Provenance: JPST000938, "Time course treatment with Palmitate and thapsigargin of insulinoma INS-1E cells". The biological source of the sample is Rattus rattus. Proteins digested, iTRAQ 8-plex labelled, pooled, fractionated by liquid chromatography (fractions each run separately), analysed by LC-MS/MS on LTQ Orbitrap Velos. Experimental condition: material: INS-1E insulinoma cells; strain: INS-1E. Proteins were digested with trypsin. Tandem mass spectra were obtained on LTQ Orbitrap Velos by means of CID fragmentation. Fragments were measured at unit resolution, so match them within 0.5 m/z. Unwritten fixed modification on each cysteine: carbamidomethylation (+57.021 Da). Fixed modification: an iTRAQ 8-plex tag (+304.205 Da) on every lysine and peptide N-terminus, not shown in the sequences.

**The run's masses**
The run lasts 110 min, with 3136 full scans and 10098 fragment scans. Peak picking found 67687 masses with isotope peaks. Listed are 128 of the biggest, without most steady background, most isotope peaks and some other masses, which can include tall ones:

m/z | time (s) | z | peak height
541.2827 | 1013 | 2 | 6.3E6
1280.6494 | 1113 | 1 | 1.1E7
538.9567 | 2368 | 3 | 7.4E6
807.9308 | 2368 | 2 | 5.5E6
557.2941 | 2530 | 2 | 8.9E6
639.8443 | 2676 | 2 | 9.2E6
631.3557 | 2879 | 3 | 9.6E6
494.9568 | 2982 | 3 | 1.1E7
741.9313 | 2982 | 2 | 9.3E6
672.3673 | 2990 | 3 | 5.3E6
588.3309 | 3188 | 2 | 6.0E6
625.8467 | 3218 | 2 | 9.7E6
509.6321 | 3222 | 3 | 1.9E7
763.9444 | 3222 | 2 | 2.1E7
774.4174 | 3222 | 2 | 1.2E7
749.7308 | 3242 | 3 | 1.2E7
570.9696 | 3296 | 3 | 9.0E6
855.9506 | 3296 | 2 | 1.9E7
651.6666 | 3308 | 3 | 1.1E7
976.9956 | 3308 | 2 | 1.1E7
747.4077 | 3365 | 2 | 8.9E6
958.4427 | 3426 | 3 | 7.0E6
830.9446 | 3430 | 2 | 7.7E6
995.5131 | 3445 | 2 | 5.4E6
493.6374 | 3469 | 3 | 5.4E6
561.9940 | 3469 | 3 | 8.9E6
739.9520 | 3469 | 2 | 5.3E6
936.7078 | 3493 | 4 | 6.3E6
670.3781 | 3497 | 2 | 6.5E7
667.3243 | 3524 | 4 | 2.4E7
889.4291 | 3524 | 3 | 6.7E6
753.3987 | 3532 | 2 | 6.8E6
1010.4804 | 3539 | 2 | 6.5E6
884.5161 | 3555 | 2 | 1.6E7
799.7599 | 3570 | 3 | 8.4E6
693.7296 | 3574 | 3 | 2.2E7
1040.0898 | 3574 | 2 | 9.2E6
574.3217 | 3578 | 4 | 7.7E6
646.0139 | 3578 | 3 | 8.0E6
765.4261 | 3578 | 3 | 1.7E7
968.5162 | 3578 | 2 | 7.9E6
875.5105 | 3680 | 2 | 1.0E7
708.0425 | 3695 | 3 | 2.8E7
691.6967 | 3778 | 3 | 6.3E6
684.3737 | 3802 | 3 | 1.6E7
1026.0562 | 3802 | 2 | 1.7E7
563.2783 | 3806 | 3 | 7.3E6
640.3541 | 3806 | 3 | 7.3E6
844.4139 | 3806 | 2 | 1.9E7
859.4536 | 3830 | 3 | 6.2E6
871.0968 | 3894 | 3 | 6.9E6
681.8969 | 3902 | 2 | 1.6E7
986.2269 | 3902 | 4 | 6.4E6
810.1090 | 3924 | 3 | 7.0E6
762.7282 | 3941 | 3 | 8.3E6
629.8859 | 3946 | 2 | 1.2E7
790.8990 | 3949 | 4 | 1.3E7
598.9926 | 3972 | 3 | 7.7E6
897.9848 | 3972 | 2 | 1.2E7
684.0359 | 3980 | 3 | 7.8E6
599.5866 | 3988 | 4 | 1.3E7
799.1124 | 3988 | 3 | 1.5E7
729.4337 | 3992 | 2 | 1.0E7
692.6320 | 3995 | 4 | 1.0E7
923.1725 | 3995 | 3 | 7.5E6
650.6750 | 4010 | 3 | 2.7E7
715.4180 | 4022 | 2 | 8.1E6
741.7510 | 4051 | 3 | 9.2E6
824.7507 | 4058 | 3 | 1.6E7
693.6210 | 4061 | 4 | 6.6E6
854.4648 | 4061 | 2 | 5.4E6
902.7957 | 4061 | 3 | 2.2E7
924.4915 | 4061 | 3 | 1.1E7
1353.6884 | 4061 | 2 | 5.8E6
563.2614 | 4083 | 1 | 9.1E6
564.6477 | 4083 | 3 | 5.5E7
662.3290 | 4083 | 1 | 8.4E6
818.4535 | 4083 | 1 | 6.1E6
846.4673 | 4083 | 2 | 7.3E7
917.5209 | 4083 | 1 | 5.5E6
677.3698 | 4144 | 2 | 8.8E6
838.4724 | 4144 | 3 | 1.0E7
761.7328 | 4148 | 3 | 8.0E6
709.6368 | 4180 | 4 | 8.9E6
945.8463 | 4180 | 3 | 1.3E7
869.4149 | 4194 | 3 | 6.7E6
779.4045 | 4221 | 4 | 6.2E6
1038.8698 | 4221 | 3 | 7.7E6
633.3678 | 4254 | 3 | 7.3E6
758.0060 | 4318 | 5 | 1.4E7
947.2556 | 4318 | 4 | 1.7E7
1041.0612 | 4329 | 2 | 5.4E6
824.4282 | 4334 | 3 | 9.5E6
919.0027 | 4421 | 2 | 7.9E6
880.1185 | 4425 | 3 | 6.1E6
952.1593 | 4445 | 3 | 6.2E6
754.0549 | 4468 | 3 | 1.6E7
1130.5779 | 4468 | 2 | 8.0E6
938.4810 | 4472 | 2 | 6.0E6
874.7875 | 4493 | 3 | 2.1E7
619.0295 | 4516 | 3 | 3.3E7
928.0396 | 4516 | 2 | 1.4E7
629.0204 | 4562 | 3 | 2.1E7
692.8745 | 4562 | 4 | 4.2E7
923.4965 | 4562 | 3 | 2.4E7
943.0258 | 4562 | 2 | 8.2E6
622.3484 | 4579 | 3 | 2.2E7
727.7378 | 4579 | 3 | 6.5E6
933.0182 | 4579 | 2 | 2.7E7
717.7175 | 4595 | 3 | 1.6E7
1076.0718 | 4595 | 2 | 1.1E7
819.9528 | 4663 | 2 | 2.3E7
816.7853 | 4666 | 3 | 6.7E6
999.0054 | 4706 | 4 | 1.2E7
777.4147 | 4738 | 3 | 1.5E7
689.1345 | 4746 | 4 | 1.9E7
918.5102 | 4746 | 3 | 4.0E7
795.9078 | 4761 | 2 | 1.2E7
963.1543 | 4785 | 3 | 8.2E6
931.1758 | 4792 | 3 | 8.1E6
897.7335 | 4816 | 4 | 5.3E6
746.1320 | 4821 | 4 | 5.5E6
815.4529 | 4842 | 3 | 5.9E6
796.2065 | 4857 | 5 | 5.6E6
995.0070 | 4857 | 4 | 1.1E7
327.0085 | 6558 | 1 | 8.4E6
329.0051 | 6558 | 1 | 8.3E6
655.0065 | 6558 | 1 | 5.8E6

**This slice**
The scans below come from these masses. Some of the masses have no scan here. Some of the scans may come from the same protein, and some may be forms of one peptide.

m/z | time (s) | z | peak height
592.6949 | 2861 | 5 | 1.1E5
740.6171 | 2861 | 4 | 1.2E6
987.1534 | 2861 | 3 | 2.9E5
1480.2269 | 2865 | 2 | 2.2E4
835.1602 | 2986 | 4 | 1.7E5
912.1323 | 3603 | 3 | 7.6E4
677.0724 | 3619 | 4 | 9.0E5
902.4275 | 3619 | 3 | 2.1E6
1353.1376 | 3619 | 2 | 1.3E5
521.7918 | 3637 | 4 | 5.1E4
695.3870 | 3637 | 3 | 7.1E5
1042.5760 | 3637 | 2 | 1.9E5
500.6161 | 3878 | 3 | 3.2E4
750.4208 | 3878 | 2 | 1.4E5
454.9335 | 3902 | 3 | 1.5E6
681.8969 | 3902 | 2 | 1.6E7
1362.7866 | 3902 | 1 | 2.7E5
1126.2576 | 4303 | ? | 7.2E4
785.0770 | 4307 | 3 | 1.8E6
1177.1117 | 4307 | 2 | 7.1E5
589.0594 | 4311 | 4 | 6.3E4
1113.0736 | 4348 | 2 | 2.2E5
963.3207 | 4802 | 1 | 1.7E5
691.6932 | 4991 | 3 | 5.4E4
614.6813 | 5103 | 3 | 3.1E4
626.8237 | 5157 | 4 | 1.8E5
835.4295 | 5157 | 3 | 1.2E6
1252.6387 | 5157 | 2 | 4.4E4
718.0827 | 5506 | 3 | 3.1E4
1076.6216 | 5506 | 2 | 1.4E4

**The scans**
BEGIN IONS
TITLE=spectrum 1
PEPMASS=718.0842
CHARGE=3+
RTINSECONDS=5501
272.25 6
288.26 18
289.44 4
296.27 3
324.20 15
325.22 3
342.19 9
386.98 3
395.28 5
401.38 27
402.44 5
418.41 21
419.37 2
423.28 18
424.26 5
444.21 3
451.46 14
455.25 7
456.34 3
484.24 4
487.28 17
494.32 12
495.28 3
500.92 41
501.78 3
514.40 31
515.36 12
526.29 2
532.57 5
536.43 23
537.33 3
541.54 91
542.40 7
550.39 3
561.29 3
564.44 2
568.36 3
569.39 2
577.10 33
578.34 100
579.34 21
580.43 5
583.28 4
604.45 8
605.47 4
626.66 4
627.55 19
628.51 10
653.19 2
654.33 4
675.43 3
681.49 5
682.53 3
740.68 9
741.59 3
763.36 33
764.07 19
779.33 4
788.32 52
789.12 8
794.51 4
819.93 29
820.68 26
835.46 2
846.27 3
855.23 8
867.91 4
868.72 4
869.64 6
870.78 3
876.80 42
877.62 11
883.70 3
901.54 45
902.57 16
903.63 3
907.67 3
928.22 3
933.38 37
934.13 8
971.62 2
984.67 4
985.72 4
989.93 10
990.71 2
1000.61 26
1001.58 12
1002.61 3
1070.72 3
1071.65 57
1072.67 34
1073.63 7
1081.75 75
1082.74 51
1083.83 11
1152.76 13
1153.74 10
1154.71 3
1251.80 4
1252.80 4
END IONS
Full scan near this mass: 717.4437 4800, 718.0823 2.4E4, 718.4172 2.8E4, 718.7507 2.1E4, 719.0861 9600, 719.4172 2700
Fragment matches: 288.26 (y2), 401.38 (y3), 514.40 (y4), 627.55 (y5), 740.68 (y6), 869.64 (y7), 984.67 (y8), 1081.75 (y9), 541.54 (y9++), 1152.76 (y10), 577.10 (y10++), 1251.80 (y11), 788.32 (y14++), 418.41 (b1), 578.34 (b2), 675.43 (b3), 901.54 (b5), 451.46 (b5++), 1000.61 (b6), 500.92 (b6++), 1071.65 (b7), 536.43 (b7++), 763.36 (b11++), 819.93 (b12++), 876.80 (b13++), 933.38 (b14++), 989.93 (b15++), 550.39 (a2), 402.44 (y3 13C), 419.37 (b1 13C), 515.36 (y4 13C), 579.34 (b2 13C), 628.51 (y5 13C), 741.59 (y6 13C), 870.78 (y7 13C), 902.57 (b5 13C), 1001.58 (b6 13C), 1072.67 (b7 13C), 1082.74 (y9 13C), 1153.74 (y10 13C), 1252.80 (y11 13C)
Best hit: LCPPEVAPDELLLLLR (99%)
Protein: BLOC-2 complex member HPS6 (Hps6, Q7M733, Rattus norvegicus)

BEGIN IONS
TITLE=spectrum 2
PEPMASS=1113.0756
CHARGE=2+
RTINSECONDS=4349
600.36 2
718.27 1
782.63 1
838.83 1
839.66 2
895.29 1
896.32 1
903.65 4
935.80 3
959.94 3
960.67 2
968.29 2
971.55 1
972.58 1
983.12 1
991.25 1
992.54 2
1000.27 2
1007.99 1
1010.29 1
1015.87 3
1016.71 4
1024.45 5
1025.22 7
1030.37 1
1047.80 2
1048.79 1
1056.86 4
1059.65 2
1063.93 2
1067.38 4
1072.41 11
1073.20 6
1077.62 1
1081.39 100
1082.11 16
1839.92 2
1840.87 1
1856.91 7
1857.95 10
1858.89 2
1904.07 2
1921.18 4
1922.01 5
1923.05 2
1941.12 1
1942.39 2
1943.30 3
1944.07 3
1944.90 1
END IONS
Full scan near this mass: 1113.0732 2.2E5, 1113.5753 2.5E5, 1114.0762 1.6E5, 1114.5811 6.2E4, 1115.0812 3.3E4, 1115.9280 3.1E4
Fragment matches: none made
Best hit: no confident match

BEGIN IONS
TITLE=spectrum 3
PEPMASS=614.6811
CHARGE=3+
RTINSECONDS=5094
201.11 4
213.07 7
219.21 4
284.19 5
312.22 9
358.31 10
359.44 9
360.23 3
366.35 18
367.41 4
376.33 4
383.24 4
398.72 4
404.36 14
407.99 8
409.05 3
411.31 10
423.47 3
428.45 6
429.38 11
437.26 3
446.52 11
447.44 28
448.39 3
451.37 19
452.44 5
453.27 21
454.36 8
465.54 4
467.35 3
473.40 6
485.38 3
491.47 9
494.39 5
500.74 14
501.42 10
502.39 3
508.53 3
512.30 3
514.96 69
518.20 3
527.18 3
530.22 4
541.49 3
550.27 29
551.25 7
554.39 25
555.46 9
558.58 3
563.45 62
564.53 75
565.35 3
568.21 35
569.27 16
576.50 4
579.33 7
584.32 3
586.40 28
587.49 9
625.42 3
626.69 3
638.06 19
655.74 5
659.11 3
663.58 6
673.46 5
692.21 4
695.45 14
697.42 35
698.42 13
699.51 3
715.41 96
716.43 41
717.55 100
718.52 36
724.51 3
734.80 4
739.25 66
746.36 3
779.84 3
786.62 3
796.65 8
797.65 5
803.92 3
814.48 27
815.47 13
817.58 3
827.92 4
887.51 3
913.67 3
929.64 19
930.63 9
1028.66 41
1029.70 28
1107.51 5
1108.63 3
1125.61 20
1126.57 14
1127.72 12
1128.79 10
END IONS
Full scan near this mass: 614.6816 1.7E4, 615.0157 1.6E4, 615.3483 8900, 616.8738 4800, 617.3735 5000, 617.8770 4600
Fragment matches: 366.35 (y3), 453.27 (y4), 568.21 (y5), 715.41 (y6), 358.31 (y6++), 814.48 (y7), 913.67 (y8), 1125.61 (y10), 563.45 (y10++), 404.36 (b1), 491.47 (b2), 717.55 (b4), 929.64 (b6), 564.53 (b8++), 638.06 (b9++), 695.45 (b10++), 739.25 (b11++), 550.27 (y5-H2O), 697.42 (y6-H2O), 554.39 (y10-H2O++), 473.40 (b2-H2O), 586.40 (b3-H2O), 796.65 (b5-H2O), 376.33 (a1), 576.50 (a3), 407.99 (y7++ or b5++), 514.96 (y9++ or b7++), 1028.66 (b7 or y9), 367.41 (y3 13C), 454.36 (y4 13C), 551.25 (y5-H2O 13C), 569.27 (y5 13C), 587.49 (b3-H2O 13C), 698.42 (y6-H2O 13C), 716.43 (y6 13C), 718.52 (b4 13C), 797.65 (b5-H2O 13C), 815.47 (y7 13C), 930.63 (b6 13C), 1126.57 (y10 13C)
Best hit: VSILPDVVFDSPLH (99%)
Protein: Suppressor of fused homolog (Sufu, Q4V8C6, Rattus norvegicus)

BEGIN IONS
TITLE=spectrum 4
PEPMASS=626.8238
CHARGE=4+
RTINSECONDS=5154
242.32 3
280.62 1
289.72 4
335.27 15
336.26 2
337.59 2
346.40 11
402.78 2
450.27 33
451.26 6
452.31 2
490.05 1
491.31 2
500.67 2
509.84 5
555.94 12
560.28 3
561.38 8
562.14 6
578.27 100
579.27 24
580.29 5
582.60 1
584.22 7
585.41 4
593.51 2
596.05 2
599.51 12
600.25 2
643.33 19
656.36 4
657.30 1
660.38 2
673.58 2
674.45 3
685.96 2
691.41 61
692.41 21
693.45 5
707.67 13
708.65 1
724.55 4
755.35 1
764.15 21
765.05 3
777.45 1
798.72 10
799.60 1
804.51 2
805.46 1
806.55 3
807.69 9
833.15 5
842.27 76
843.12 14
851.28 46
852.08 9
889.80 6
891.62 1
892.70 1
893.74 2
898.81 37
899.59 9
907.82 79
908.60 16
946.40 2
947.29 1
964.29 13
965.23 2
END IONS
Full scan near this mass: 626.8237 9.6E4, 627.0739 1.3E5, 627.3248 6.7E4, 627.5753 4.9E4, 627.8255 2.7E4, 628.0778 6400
Fragment matches: 335.27 (y2), 450.27 (y3), 578.27 (y4), 289.72 (y4++), 804.51 (y6), 806.55 (b5), 707.67 (b10++), 764.15 (b11++), 807.69 (b12++), 851.28 (b13++), 964.29 (b15++), 560.28 (y4-H2O), 798.72 (b12-H2O++), 842.27 (b13-H2O++), 346.40 (y5++ or b4++), 691.41 (y5 or b4), 898.81 (b14-H2O++ or y15-H2O++), 907.82 (y15++ or b14++), 451.26 (y3 13C), 579.27 (y4 13C), 805.46 (y6 13C)
Best hit: ADAEDLLHPFLSSILQDCR (99%)
Protein: MMS19 nucleotide excision repair protein (Mms19, M0R6T4, Rattus norvegicus)

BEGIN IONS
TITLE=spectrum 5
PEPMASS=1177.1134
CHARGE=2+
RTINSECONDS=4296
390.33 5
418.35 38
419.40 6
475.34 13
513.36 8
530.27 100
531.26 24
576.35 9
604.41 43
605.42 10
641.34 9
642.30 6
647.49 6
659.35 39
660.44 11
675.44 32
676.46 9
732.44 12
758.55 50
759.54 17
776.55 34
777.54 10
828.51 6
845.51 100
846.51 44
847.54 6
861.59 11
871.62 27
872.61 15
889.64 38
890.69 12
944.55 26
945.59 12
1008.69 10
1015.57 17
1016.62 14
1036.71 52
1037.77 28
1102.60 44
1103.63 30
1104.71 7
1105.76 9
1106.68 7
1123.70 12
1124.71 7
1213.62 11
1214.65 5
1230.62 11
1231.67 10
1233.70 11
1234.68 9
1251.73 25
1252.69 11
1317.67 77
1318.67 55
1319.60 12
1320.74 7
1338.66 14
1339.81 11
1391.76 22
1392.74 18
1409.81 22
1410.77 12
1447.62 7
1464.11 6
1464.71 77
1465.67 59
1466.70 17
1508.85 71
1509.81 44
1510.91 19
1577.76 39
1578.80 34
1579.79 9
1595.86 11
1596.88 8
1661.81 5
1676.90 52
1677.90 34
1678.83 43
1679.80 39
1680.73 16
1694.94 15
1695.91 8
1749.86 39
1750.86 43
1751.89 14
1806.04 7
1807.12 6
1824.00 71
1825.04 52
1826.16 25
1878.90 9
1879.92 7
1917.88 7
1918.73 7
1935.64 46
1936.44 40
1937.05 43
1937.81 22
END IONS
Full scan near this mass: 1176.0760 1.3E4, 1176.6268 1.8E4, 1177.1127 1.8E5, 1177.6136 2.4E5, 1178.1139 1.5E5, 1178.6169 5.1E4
Fragment matches: 530.27 (y4), 659.35 (y5), 845.51 (y7), 944.55 (y8), 1015.57 (y9), 1102.60 (y10), 1230.62 (y11), 1317.67 (y12), 1464.71 (y13), 1577.76 (y14), 1678.83 (y15), 1749.86 (y16), 1878.90 (y17), 418.35 (b1), 475.34 (b2), 604.41 (b3), 675.44 (b4), 776.55 (b5), 889.64 (b6), 1036.71 (b7), 1123.70 (b8), 1251.73 (b9), 1338.66 (b10), 1409.81 (b11), 1508.85 (b12), 1595.86 (b13), 1694.94 (b14), 1824.00 (b15), 513.36 (y4-NH3), 641.34 (y5-H2O), 828.51 (y7-NH3), 1213.62 (y11-NH3), 1447.62 (y13-NH3), 1661.81 (y15-NH3), 1917.88 (y18-H2O), 871.62 (b6-H2O), 1105.76 (b8-H2O), 1233.70 (b9-H2O), 1391.76 (b11-H2O), 1676.90 (b14-H2O), 1806.04 (b15-H2O), 390.33 (a1), 576.35 (a3), 647.49 (a4), 861.59 (a6), 1008.69 (a7), 758.55 (y6 or b5-H2O), 419.40 (b1 13C), 531.26 (y4 13C), 605.42 (b3 13C), 660.44 (y5 13C), 676.46 (b4 13C), 777.54 (b5 13C), 846.51 (y7 13C), 872.61 (b6-H2O 13C), 890.69 (b6 13C), 945.59 (y8 13C), 1037.77 (b7 13C), 1103.63 (y10 13C), 1106.68 (b8-H2O 13C), 1124.71 (b8 13C), 1214.65 (y11-NH3 13C), 1231.67 (y11 13C), 1252.69 (b9 13C), 1318.67 (y12 13C), 1339.81 (b10 13C), 1410.77 (b11 13C), 1465.67 (y13 13C), 1509.81 (b12 13C), 1578.80 (y14 13C), 1596.88 (b13 13C), 1677.90 (b14-H2O 13C), 1679.80 (y15 13C), 1695.91 (b14 13C), 1750.86 (y16 13C), 1825.04 (b15 13C), 1879.92 (y17 13C), 1918.73 (y18-H2O 13C)
Best hit: LGEATLFSQSAVSVEPEER (99%)
Protein: RCG55996 (rCG_55996, A6IAZ6, Rattus norvegicus)

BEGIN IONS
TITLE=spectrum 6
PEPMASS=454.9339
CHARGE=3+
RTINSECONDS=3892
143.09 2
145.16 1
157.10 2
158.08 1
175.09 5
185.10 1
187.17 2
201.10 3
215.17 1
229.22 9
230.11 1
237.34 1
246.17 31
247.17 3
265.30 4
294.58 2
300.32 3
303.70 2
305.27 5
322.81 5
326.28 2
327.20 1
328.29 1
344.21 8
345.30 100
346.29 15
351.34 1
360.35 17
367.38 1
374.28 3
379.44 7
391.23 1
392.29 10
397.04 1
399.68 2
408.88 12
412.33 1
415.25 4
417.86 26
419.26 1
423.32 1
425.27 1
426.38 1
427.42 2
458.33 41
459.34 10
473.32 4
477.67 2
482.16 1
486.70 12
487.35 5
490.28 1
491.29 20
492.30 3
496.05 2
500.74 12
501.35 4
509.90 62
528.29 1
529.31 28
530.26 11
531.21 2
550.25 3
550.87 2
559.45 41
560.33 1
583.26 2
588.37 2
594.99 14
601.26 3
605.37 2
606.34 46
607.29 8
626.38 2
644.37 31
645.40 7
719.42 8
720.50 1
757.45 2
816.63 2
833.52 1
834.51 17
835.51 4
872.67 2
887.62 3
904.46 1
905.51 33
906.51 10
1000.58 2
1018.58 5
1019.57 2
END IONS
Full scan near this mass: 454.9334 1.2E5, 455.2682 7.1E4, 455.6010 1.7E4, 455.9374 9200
Fragment matches: 175.09 (y1), 246.17 (y2), 345.30 (y3), 458.33 (y4), 529.31 (y5), 265.30 (y5++), 644.37 (y6), 322.81 (y6++), 757.45 (y7), 379.44 (y7++), 486.70 (y9++), 392.29 (b1), 491.29 (b2), 606.34 (b3), 719.42 (b4), 360.35 (b4++), 834.51 (b5), 417.86 (b5++), 905.51 (b6), 1018.58 (b7), 509.90 (b7++), 559.45 (b8++), 594.99 (b9++), 229.22 (y2-NH3), 473.32 (b2-H2O), 408.88 (b5-H2O++), 1000.58 (b7-H2O), 500.74 (b7-H2O++), 459.34 (y4 13C), 492.30 (b2 13C), 530.26 (y5 13C), 607.29 (b3 13C), 645.40 (y6 13C), 720.50 (b4 13C), 835.51 (b5 13C), 906.51 (b6 13C), 1019.57 (b7 13C)
Best hit: SVDLDALVAR (99%)
Protein: CD2-associated protein (Cd2ap, F1LRS8, Rattus norvegicus)

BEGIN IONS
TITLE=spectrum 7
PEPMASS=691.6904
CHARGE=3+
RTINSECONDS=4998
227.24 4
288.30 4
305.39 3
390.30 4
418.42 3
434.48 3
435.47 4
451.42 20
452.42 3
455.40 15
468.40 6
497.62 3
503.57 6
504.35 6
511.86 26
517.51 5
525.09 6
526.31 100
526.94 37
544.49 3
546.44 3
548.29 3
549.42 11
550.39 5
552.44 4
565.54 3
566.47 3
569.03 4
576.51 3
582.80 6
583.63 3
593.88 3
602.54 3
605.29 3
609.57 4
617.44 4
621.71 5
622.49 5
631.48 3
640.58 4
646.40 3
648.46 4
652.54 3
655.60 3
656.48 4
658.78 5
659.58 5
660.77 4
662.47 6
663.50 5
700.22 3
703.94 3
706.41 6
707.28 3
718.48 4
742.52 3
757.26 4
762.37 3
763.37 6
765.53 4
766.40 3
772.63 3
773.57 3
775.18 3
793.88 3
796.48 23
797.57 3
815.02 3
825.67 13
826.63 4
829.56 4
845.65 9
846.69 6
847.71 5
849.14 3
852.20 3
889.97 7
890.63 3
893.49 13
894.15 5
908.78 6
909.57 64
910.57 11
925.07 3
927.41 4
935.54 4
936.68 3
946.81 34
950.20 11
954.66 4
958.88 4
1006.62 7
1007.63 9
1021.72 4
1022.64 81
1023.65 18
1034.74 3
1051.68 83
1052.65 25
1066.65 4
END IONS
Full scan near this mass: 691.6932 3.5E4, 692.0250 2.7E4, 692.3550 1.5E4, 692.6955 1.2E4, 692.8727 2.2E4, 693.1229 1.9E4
Fragment matches: 288.30 (y2), 435.47 (y3), 549.42 (y4), 662.47 (y5), 825.67 (y6), 954.66 (y7), 1051.68 (y8), 526.31 (y8++), 552.44 (b2), 796.48 (b4), 909.57 (b5), 455.40 (b5++), 1022.64 (b6), 511.86 (b6++), 893.49 (b12++), 950.20 (b13++), 550.39 (y4 13C), 797.57 (b4 13C), 826.63 (y6 13C), 910.57 (b5 13C), 1023.65 (b6 13C), 1052.65 (y8 13C)
Best hit: SCDELIPEYLNFIR (99%)
Protein: Heat shock protein HSP 90-beta (Hsp90ab1, P34058, Rattus norvegicus)

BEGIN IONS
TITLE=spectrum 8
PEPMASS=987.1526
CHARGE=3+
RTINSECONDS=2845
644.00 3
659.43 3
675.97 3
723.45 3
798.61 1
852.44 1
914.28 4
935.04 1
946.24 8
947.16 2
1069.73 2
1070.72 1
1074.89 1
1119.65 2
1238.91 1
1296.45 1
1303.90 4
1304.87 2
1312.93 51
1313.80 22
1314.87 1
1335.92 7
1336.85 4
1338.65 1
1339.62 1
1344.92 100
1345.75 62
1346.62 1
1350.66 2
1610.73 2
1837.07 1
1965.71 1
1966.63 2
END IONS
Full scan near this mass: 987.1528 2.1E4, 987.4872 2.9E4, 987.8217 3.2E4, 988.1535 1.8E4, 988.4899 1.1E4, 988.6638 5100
Fragment matches: 852.44 (b4), 946.24 (b14++), 1344.92 (b22++), 1335.92 (b22-H2O++)
Best hit: RM[Oxidation]DEQRVDLAGSPDQEASGLPDPR (90%)
Protein: G-protein-signaling modulator 1 (Gpsm1, Q9R080, Rattus norvegicus)

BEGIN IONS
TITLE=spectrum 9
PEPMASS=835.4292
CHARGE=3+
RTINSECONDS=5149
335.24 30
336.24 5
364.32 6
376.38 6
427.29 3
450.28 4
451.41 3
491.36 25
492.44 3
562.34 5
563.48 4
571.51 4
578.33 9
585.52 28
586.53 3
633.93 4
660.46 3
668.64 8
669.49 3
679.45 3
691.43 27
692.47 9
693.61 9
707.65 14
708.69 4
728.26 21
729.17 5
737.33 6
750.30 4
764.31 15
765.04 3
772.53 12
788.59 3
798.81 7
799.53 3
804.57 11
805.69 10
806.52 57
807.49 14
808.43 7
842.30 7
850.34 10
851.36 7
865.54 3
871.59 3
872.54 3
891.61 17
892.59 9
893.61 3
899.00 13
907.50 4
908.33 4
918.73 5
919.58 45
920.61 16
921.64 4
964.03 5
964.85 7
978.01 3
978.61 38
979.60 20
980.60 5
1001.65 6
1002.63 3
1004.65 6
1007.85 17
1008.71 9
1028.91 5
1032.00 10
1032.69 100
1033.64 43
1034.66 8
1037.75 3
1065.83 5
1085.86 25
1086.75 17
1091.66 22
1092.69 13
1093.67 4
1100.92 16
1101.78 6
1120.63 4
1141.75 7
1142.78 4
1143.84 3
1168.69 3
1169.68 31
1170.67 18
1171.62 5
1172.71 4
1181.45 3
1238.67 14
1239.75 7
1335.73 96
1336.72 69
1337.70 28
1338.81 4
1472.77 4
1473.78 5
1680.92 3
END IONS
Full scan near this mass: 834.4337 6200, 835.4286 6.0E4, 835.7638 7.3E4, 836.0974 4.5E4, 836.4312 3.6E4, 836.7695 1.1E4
The same neutral mass as scan 4, in a different charge state and at about the same time. Recurring here: that scan's b5, b10++, b11++, y2, y3, y4 and y6.
Fragment matches: 335.24 (y2), 450.28 (y3), 578.33 (y4), 804.57 (y6), 978.61 (y8), 1091.66 (y9), 1238.67 (y10), 1335.73 (y11), 668.64 (y11++), 1472.77 (y12), 850.34 (y14++), 1007.85 (y17++), 376.38 (b1), 491.36 (b2), 562.34 (b3), 806.52 (b5), 919.58 (b6), 1032.69 (b7), 1169.68 (b8), 585.52 (b8++), 633.93 (b9++), 707.65 (b10++), 764.31 (b11++), 1085.86 (b17++), 1004.65 (a7), 1141.75 (a8), 691.43 (y5 or b4), 891.61 (y7 or a6), 492.44 (b2 13C), 920.61 (b6 13C), 979.60 (y8 13C), 1033.64 (b7 13C), 1092.69 (y9 13C), 1170.67 (b8 13C), 1239.75 (y10 13C), 1336.72 (y11 13C), 1473.78 (y12 13C)
Best hit: ADAEDLLHPFLSSILQDCR (99%)
Protein: MMS19 nucleotide excision repair protein (Mms19, M0R6T4, Rattus norvegicus)

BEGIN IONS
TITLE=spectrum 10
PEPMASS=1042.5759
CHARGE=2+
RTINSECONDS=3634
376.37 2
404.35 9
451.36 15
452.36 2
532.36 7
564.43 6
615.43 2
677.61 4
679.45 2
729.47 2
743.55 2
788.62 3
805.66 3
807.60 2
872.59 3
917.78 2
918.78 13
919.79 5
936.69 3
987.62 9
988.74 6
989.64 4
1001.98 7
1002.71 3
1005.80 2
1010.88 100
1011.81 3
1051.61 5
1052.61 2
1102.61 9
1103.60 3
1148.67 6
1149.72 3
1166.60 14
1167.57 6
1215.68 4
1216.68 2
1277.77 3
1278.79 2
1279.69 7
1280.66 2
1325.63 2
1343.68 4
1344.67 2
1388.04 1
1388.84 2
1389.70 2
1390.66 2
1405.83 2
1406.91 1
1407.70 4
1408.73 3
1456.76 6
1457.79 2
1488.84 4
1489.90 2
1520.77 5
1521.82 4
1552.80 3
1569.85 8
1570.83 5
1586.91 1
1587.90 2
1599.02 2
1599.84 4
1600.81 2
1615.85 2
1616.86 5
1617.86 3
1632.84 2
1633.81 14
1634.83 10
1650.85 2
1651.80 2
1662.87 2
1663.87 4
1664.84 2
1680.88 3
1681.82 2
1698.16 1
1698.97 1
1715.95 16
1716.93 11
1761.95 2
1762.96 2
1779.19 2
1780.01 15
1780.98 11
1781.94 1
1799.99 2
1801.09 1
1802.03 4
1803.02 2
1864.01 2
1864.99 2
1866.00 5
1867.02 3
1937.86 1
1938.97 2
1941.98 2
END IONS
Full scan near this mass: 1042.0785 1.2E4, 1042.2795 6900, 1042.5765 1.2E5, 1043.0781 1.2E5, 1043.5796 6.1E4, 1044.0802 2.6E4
Fragment matches: 451.36 (y1), 564.43 (y2), 677.61 (y3), 805.66 (y4), 918.78 (y5), 1277.77 (y8), 1405.83 (y9), 1552.80 (y10), 1680.88 (y11), 404.35 (b1), 532.36 (b2), 679.45 (b3), 1051.61 (b6), 1166.60 (b7), 1279.69 (b8), 1407.70 (b9), 1520.77 (b10), 1633.81 (b11), 788.62 (y4-NH3), 1662.87 (y11-H2O), 1663.87 (y11-NH3), 1389.70 (b9-H2O), 1615.85 (b11-H2O), 1616.86 (b11-NH3), 376.37 (a1), 452.36 (y1 13C), 919.79 (y5 13C), 1052.61 (b6 13C), 1167.57 (b7 13C), 1278.79 (y8 13C), 1280.66 (b8 13C), 1406.91 (y9 13C), 1408.73 (b9 13C), 1521.82 (b10 13C), 1617.86 (b11-NH3 13C), 1634.83 (b11 13C), 1664.84 (y11-NH3 13C), 1681.82 (y11 13C)
Best hit: VQM[Oxidation]QEDDIQLLK (99%)
Protein: Echinoderm microtubule-associated protein-like 1 (Eml1, Q4V8C3, Rattus norvegicus)

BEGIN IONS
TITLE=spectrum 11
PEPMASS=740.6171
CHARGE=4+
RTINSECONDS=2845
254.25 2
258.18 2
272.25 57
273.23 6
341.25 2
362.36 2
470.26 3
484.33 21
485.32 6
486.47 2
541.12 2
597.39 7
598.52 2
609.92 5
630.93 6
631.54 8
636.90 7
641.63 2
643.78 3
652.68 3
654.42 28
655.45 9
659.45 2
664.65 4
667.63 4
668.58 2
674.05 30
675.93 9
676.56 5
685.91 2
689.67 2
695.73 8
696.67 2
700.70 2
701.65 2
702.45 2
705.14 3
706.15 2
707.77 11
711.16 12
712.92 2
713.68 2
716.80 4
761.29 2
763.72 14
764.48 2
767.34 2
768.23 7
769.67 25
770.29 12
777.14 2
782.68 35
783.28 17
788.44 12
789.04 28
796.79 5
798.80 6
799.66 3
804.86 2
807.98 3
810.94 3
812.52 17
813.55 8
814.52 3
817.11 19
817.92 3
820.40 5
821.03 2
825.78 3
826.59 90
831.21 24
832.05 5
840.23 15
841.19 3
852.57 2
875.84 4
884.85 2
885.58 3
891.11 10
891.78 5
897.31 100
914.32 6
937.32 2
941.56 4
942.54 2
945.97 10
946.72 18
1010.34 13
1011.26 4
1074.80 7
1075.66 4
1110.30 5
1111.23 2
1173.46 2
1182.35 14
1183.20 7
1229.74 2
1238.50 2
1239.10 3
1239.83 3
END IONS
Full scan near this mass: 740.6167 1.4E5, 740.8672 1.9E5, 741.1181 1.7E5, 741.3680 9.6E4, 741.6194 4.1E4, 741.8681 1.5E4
Fragment matches: 272.25 (y2), 484.33 (y4), 597.39 (y5), 654.42 (y6), 812.52 (y8), 941.56 (y9), 840.23 (b12++), 945.97 (b14++), 1010.34 (b15++), 674.05 (b15+++), 1074.80 (b16++), 769.67 (b18+++), 1182.35 (b19++), 831.21 (b12-H2O++), 782.68 (b19-H2O+++), 675.93 (b8++ or y13-H2O++), 485.32 (y4 13C), 598.52 (y5 13C), 655.45 (y6 13C), 813.55 (y8 13C), 942.54 (y9 13C)
Best hit: RM[Oxidation]DEQRVDLAGSPDQEASGLPDPR (99%)
Protein: G-protein-signaling modulator 1 (Gpsm1, Q9R080, Rattus norvegicus)

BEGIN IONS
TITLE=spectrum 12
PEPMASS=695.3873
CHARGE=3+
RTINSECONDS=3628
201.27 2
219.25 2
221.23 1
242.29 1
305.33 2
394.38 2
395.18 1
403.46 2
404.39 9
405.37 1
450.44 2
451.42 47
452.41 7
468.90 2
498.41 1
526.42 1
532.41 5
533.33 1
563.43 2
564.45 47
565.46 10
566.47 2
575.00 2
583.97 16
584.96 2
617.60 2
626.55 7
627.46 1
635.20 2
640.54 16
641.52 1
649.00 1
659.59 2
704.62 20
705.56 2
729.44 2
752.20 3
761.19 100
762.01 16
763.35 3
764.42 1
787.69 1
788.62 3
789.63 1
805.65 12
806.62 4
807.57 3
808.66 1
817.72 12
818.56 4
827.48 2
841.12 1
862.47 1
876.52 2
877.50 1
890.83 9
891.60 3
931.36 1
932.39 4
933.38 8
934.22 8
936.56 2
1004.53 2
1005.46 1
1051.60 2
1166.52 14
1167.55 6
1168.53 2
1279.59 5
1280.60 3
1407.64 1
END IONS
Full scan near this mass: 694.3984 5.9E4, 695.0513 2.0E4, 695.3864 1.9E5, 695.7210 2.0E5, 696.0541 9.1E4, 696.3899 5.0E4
Same neutral mass as scan 10, at another charge and at about the same time. Recurring here: scan 10's b1, b2, b6, b7, b8, y1, y2 and y4.
Fragment matches: 451.42 (y1), 564.45 (y2), 805.65 (y4), 403.46 (y4++), 404.39 (b1), 532.41 (b2), 468.90 (b5++), 1051.60 (b6), 1166.52 (b7), 583.97 (b7++), 1279.59 (b8), 640.54 (b8++), 704.62 (b9++), 761.19 (b10++), 817.72 (b11++), 788.62 (y4-NH3), 405.37 (b1 13C), 452.41 (y1 13C), 533.33 (b2 13C), 565.46 (y2 13C), 789.63 (y4-NH3 13C), 806.62 (y4 13C), 1167.55 (b7 13C), 1280.60 (b8 13C)
Best hit: VQM[Oxidation]QEDDIQLLK (99%)
Protein: Echinoderm microtubule-associated protein-like 1 (Eml1, Q4V8C3, Rattus norvegicus)

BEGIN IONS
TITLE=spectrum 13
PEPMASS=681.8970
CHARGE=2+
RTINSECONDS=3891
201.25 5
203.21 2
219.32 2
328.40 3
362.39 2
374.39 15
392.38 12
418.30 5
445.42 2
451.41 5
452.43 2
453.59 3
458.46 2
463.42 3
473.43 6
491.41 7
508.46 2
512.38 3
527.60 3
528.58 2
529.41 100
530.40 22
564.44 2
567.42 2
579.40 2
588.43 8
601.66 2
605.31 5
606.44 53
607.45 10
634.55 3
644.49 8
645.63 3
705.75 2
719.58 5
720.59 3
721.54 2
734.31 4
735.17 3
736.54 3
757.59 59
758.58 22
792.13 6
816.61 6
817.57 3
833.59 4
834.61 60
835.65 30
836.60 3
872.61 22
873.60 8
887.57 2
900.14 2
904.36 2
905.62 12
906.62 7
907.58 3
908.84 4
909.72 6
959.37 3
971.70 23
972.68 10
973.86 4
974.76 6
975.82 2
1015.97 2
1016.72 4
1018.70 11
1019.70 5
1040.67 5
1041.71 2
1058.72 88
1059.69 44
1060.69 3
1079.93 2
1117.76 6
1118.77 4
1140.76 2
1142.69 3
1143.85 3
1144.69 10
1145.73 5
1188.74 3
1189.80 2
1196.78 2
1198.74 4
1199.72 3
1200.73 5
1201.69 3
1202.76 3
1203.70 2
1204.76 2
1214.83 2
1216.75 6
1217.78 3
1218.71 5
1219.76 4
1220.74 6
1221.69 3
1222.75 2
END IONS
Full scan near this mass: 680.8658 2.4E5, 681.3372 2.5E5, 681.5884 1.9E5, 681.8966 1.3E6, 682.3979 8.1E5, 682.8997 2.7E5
Same neutral mass as scan 6, in a different charge state and at about the same time. Shared peaks include that scan's b4, b5, b6, b7, y4, y5, y6 and y7.
Fragment matches: 458.46 (y4), 529.41 (y5), 644.49 (y6), 757.59 (y7), 872.61 (y8), 971.70 (y9), 392.38 (b1), 491.41 (b2), 606.44 (b3), 719.58 (b4), 834.61 (b5), 905.62 (b6), 1018.70 (b7), 1117.76 (b8), 1188.74 (b9), 473.43 (b2-H2O), 588.43 (b3-H2O), 816.61 (b5-H2O), 887.57 (b6-H2O), 463.42 (a2), 530.40 (y5 13C), 607.45 (b3 13C), 645.63 (y6 13C), 720.59 (b4 13C), 758.58 (y7 13C), 817.57 (b5-H2O 13C), 835.65 (b5 13C), 873.60 (y8 13C), 906.62 (b6 13C), 972.68 (y9 13C), 1019.70 (b7 13C), 1118.77 (b8 13C), 1189.80 (b9 13C)
Best hit: SVDLDALVAR (99%)
Protein: CD2-associated protein (Cd2ap, F1LRS8, Rattus norvegicus)

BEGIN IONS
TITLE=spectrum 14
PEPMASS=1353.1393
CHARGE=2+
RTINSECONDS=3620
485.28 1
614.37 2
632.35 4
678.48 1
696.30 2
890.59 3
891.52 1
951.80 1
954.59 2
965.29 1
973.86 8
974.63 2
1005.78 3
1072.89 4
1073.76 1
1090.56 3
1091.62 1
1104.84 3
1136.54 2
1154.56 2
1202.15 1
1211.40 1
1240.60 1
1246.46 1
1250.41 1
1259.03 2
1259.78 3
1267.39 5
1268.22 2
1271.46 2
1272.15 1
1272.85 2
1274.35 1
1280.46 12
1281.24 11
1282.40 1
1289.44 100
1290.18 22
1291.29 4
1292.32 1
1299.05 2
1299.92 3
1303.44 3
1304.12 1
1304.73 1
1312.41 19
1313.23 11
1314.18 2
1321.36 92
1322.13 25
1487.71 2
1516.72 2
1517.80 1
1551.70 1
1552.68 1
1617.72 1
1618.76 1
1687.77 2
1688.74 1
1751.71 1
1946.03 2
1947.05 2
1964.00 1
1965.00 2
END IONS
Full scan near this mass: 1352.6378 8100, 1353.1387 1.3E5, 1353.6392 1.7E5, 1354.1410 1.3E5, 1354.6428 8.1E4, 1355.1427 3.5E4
Fragment matches: 696.30 (b3)
Best hit: EM[Oxidation]DTARTPLSEAEFEEIM[Oxidation]NR (90%)
Protein: Cleavage and polyadenylation specificity factor subunit 6 (Cpsf6, A6IGS9, Rattus norvegicus)

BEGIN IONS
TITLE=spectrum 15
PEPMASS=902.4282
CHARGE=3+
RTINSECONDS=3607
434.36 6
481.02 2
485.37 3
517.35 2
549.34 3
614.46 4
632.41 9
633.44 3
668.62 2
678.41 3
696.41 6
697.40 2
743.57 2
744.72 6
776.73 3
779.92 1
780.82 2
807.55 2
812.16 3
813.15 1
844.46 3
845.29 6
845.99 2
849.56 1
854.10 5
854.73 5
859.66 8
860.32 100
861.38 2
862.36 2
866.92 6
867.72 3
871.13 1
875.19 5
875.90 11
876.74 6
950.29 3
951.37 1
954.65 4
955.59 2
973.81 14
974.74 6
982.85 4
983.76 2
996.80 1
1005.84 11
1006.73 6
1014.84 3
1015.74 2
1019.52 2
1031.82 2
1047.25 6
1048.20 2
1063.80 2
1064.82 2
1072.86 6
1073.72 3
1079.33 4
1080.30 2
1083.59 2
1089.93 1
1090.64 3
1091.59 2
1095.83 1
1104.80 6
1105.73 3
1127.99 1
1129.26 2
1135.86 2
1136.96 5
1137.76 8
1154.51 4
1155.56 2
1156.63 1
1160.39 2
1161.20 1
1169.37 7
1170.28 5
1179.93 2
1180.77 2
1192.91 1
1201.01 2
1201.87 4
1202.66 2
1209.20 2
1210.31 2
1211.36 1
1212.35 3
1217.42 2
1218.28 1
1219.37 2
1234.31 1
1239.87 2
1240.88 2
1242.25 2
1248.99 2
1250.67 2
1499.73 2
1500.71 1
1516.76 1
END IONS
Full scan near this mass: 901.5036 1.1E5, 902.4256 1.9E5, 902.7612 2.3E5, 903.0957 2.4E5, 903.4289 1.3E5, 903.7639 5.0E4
Fragment matches: 549.34 (y4), 1083.59 (y8), 1154.51 (y9), 434.36 (b1), 696.41 (b3), 1005.84 (y17++ or b15-H2O++), 697.40 (b3 13C), 1155.56 (y9 13C)
Best hit: EM[Oxidation]DTARTPLSEAEFEEIM[Oxidation]NR (99%)
Protein: Cleavage and polyadenylation specificity factor subunit 6 (Cpsf6, A6IGS9, Rattus norvegicus)

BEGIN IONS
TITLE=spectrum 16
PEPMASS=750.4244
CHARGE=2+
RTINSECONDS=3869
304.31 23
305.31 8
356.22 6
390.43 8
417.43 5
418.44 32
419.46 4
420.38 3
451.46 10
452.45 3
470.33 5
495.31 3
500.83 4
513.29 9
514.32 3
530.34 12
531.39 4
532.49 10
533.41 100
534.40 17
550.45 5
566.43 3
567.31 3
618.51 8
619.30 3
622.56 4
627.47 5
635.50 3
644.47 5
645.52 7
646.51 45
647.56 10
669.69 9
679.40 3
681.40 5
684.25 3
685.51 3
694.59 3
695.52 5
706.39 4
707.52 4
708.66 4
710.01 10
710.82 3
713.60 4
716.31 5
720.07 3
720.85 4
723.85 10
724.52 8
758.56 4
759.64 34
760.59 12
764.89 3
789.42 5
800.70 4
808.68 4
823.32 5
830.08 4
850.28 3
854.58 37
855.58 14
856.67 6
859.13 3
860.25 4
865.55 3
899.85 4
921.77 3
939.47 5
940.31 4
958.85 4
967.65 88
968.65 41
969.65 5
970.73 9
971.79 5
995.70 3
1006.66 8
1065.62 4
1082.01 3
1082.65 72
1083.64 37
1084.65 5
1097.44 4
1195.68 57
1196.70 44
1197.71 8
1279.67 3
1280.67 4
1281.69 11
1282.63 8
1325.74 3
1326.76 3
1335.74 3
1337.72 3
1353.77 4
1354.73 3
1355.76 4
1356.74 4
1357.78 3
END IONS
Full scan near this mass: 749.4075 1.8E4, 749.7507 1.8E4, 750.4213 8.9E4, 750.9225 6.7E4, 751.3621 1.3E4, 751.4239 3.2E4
Fragment matches: 304.31 (y2), 530.34 (y4), 644.47 (y5), 854.58 (y7), 967.65 (y8), 1082.65 (y9), 418.44 (b1), 533.41 (b2), 646.51 (b3), 759.64 (b4), 856.67 (b5), 970.73 (b6), 1325.74 (b9), 513.29 (y4-NH3), 627.47 (y5-NH3), 724.52 (y6-NH3), 1065.62 (y9-NH3), 390.43 (a1), 618.51 (a3), 419.46 (b1 13C), 514.32 (y4-NH3 13C), 531.39 (y4 13C), 534.40 (b2 13C), 647.56 (b3 13C), 760.59 (b4 13C), 855.58 (y7 13C), 968.65 (y8 13C), 971.79 (b6 13C), 1083.64 (y9 13C)
Best hit: IDIIPNPQ[Deamidated]ER (98%)
Protein: Heat shock protein HSP 90-beta (Hsp90ab1, P34058, Rattus norvegicus)

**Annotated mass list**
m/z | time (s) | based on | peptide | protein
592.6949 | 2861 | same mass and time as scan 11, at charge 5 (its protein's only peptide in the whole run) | RM[Oxidation]DEQRVDLAGSPDQEASGLPDPR | Gpsm1 (rests on one peptide)
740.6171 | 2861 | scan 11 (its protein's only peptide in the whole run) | RM[Oxidation]DEQRVDLAGSPDQEASGLPDPR | Gpsm1 (rests on one peptide)
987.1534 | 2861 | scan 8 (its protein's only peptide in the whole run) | RM[Oxidation]DEQRVDLAGSPDQEASGLPDPR | Gpsm1 (rests on one peptide)
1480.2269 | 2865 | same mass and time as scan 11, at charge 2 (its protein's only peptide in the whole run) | RM[Oxidation]DEQRVDLAGSPDQEASGLPDPR | Gpsm1 (rests on one peptide)
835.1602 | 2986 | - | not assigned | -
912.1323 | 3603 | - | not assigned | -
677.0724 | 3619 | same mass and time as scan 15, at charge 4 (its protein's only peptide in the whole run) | EM[Oxidation]DTARTPLSEAEFEEIM[Oxidation]NR | Cpsf6 (rests on one peptide)
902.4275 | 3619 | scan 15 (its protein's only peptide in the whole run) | EM[Oxidation]DTARTPLSEAEFEEIM[Oxidation]NR | Cpsf6 (rests on one peptide)
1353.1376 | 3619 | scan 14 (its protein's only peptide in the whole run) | EM[Oxidation]DTARTPLSEAEFEEIM[Oxidation]NR | Cpsf6 (rests on one peptide)
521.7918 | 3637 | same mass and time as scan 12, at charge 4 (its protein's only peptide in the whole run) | VQM[Oxidation]QEDDIQLLK | Eml1 (rests on one peptide)
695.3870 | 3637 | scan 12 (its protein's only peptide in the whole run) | VQM[Oxidation]QEDDIQLLK | Eml1 (rests on one peptide)
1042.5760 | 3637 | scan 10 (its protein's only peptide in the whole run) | VQM[Oxidation]QEDDIQLLK | Eml1 (rests on one peptide)
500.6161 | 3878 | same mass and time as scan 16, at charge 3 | IDIIPNPQ[Deamidated]ER | Hsp90ab1
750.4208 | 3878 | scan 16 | IDIIPNPQ[Deamidated]ER | Hsp90ab1
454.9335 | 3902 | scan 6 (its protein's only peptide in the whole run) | SVDLDALVAR | Cd2ap (rests on one peptide)
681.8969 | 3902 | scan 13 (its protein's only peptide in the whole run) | SVDLDALVAR | Cd2ap (rests on one peptide)
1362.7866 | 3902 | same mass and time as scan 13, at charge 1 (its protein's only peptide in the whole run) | SVDLDALVAR | Cd2ap (rests on one peptide)
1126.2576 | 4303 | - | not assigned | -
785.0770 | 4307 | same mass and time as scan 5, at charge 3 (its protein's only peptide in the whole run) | LGEATLFSQSAVSVEPEER | RCG55996 (A6IAZ6) (rests on one peptide)
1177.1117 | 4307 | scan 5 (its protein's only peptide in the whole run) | LGEATLFSQSAVSVEPEER | RCG55996 (A6IAZ6) (rests on one peptide)
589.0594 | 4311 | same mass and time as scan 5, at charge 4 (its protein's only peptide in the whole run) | LGEATLFSQSAVSVEPEER | RCG55996 (A6IAZ6) (rests on one peptide)
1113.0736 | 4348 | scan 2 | not assigned | -
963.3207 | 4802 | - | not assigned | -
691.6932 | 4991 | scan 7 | SCDELIPEYLNFIR | Hsp90ab1
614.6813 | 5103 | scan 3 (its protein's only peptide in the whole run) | VSILPDVVFDSPLH | Sufu (rests on one peptide)
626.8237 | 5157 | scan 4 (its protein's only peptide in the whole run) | ADAEDLLHPFLSSILQDCR | Mms19 (rests on one peptide)
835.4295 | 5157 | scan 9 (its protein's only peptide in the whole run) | ADAEDLLHPFLSSILQDCR | Mms19 (rests on one peptide)
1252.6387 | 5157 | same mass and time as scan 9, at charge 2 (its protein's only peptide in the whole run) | ADAEDLLHPFLSSILQDCR | Mms19 (rests on one peptide)
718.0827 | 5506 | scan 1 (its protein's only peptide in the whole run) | LCPPEVAPDELLLLLR | Hps6 (rests on one peptide)
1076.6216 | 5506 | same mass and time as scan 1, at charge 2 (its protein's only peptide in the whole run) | LCPPEVAPDELLLLLR | Hps6 (rests on one peptide)

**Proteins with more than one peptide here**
- Scans 7 and 16: 2 peptides of Heat shock protein HSP 90-beta (Hsp90ab1, P34058, Rattus norvegicus). These scans cover residues 73-82 and 365-378 of its 724 residues.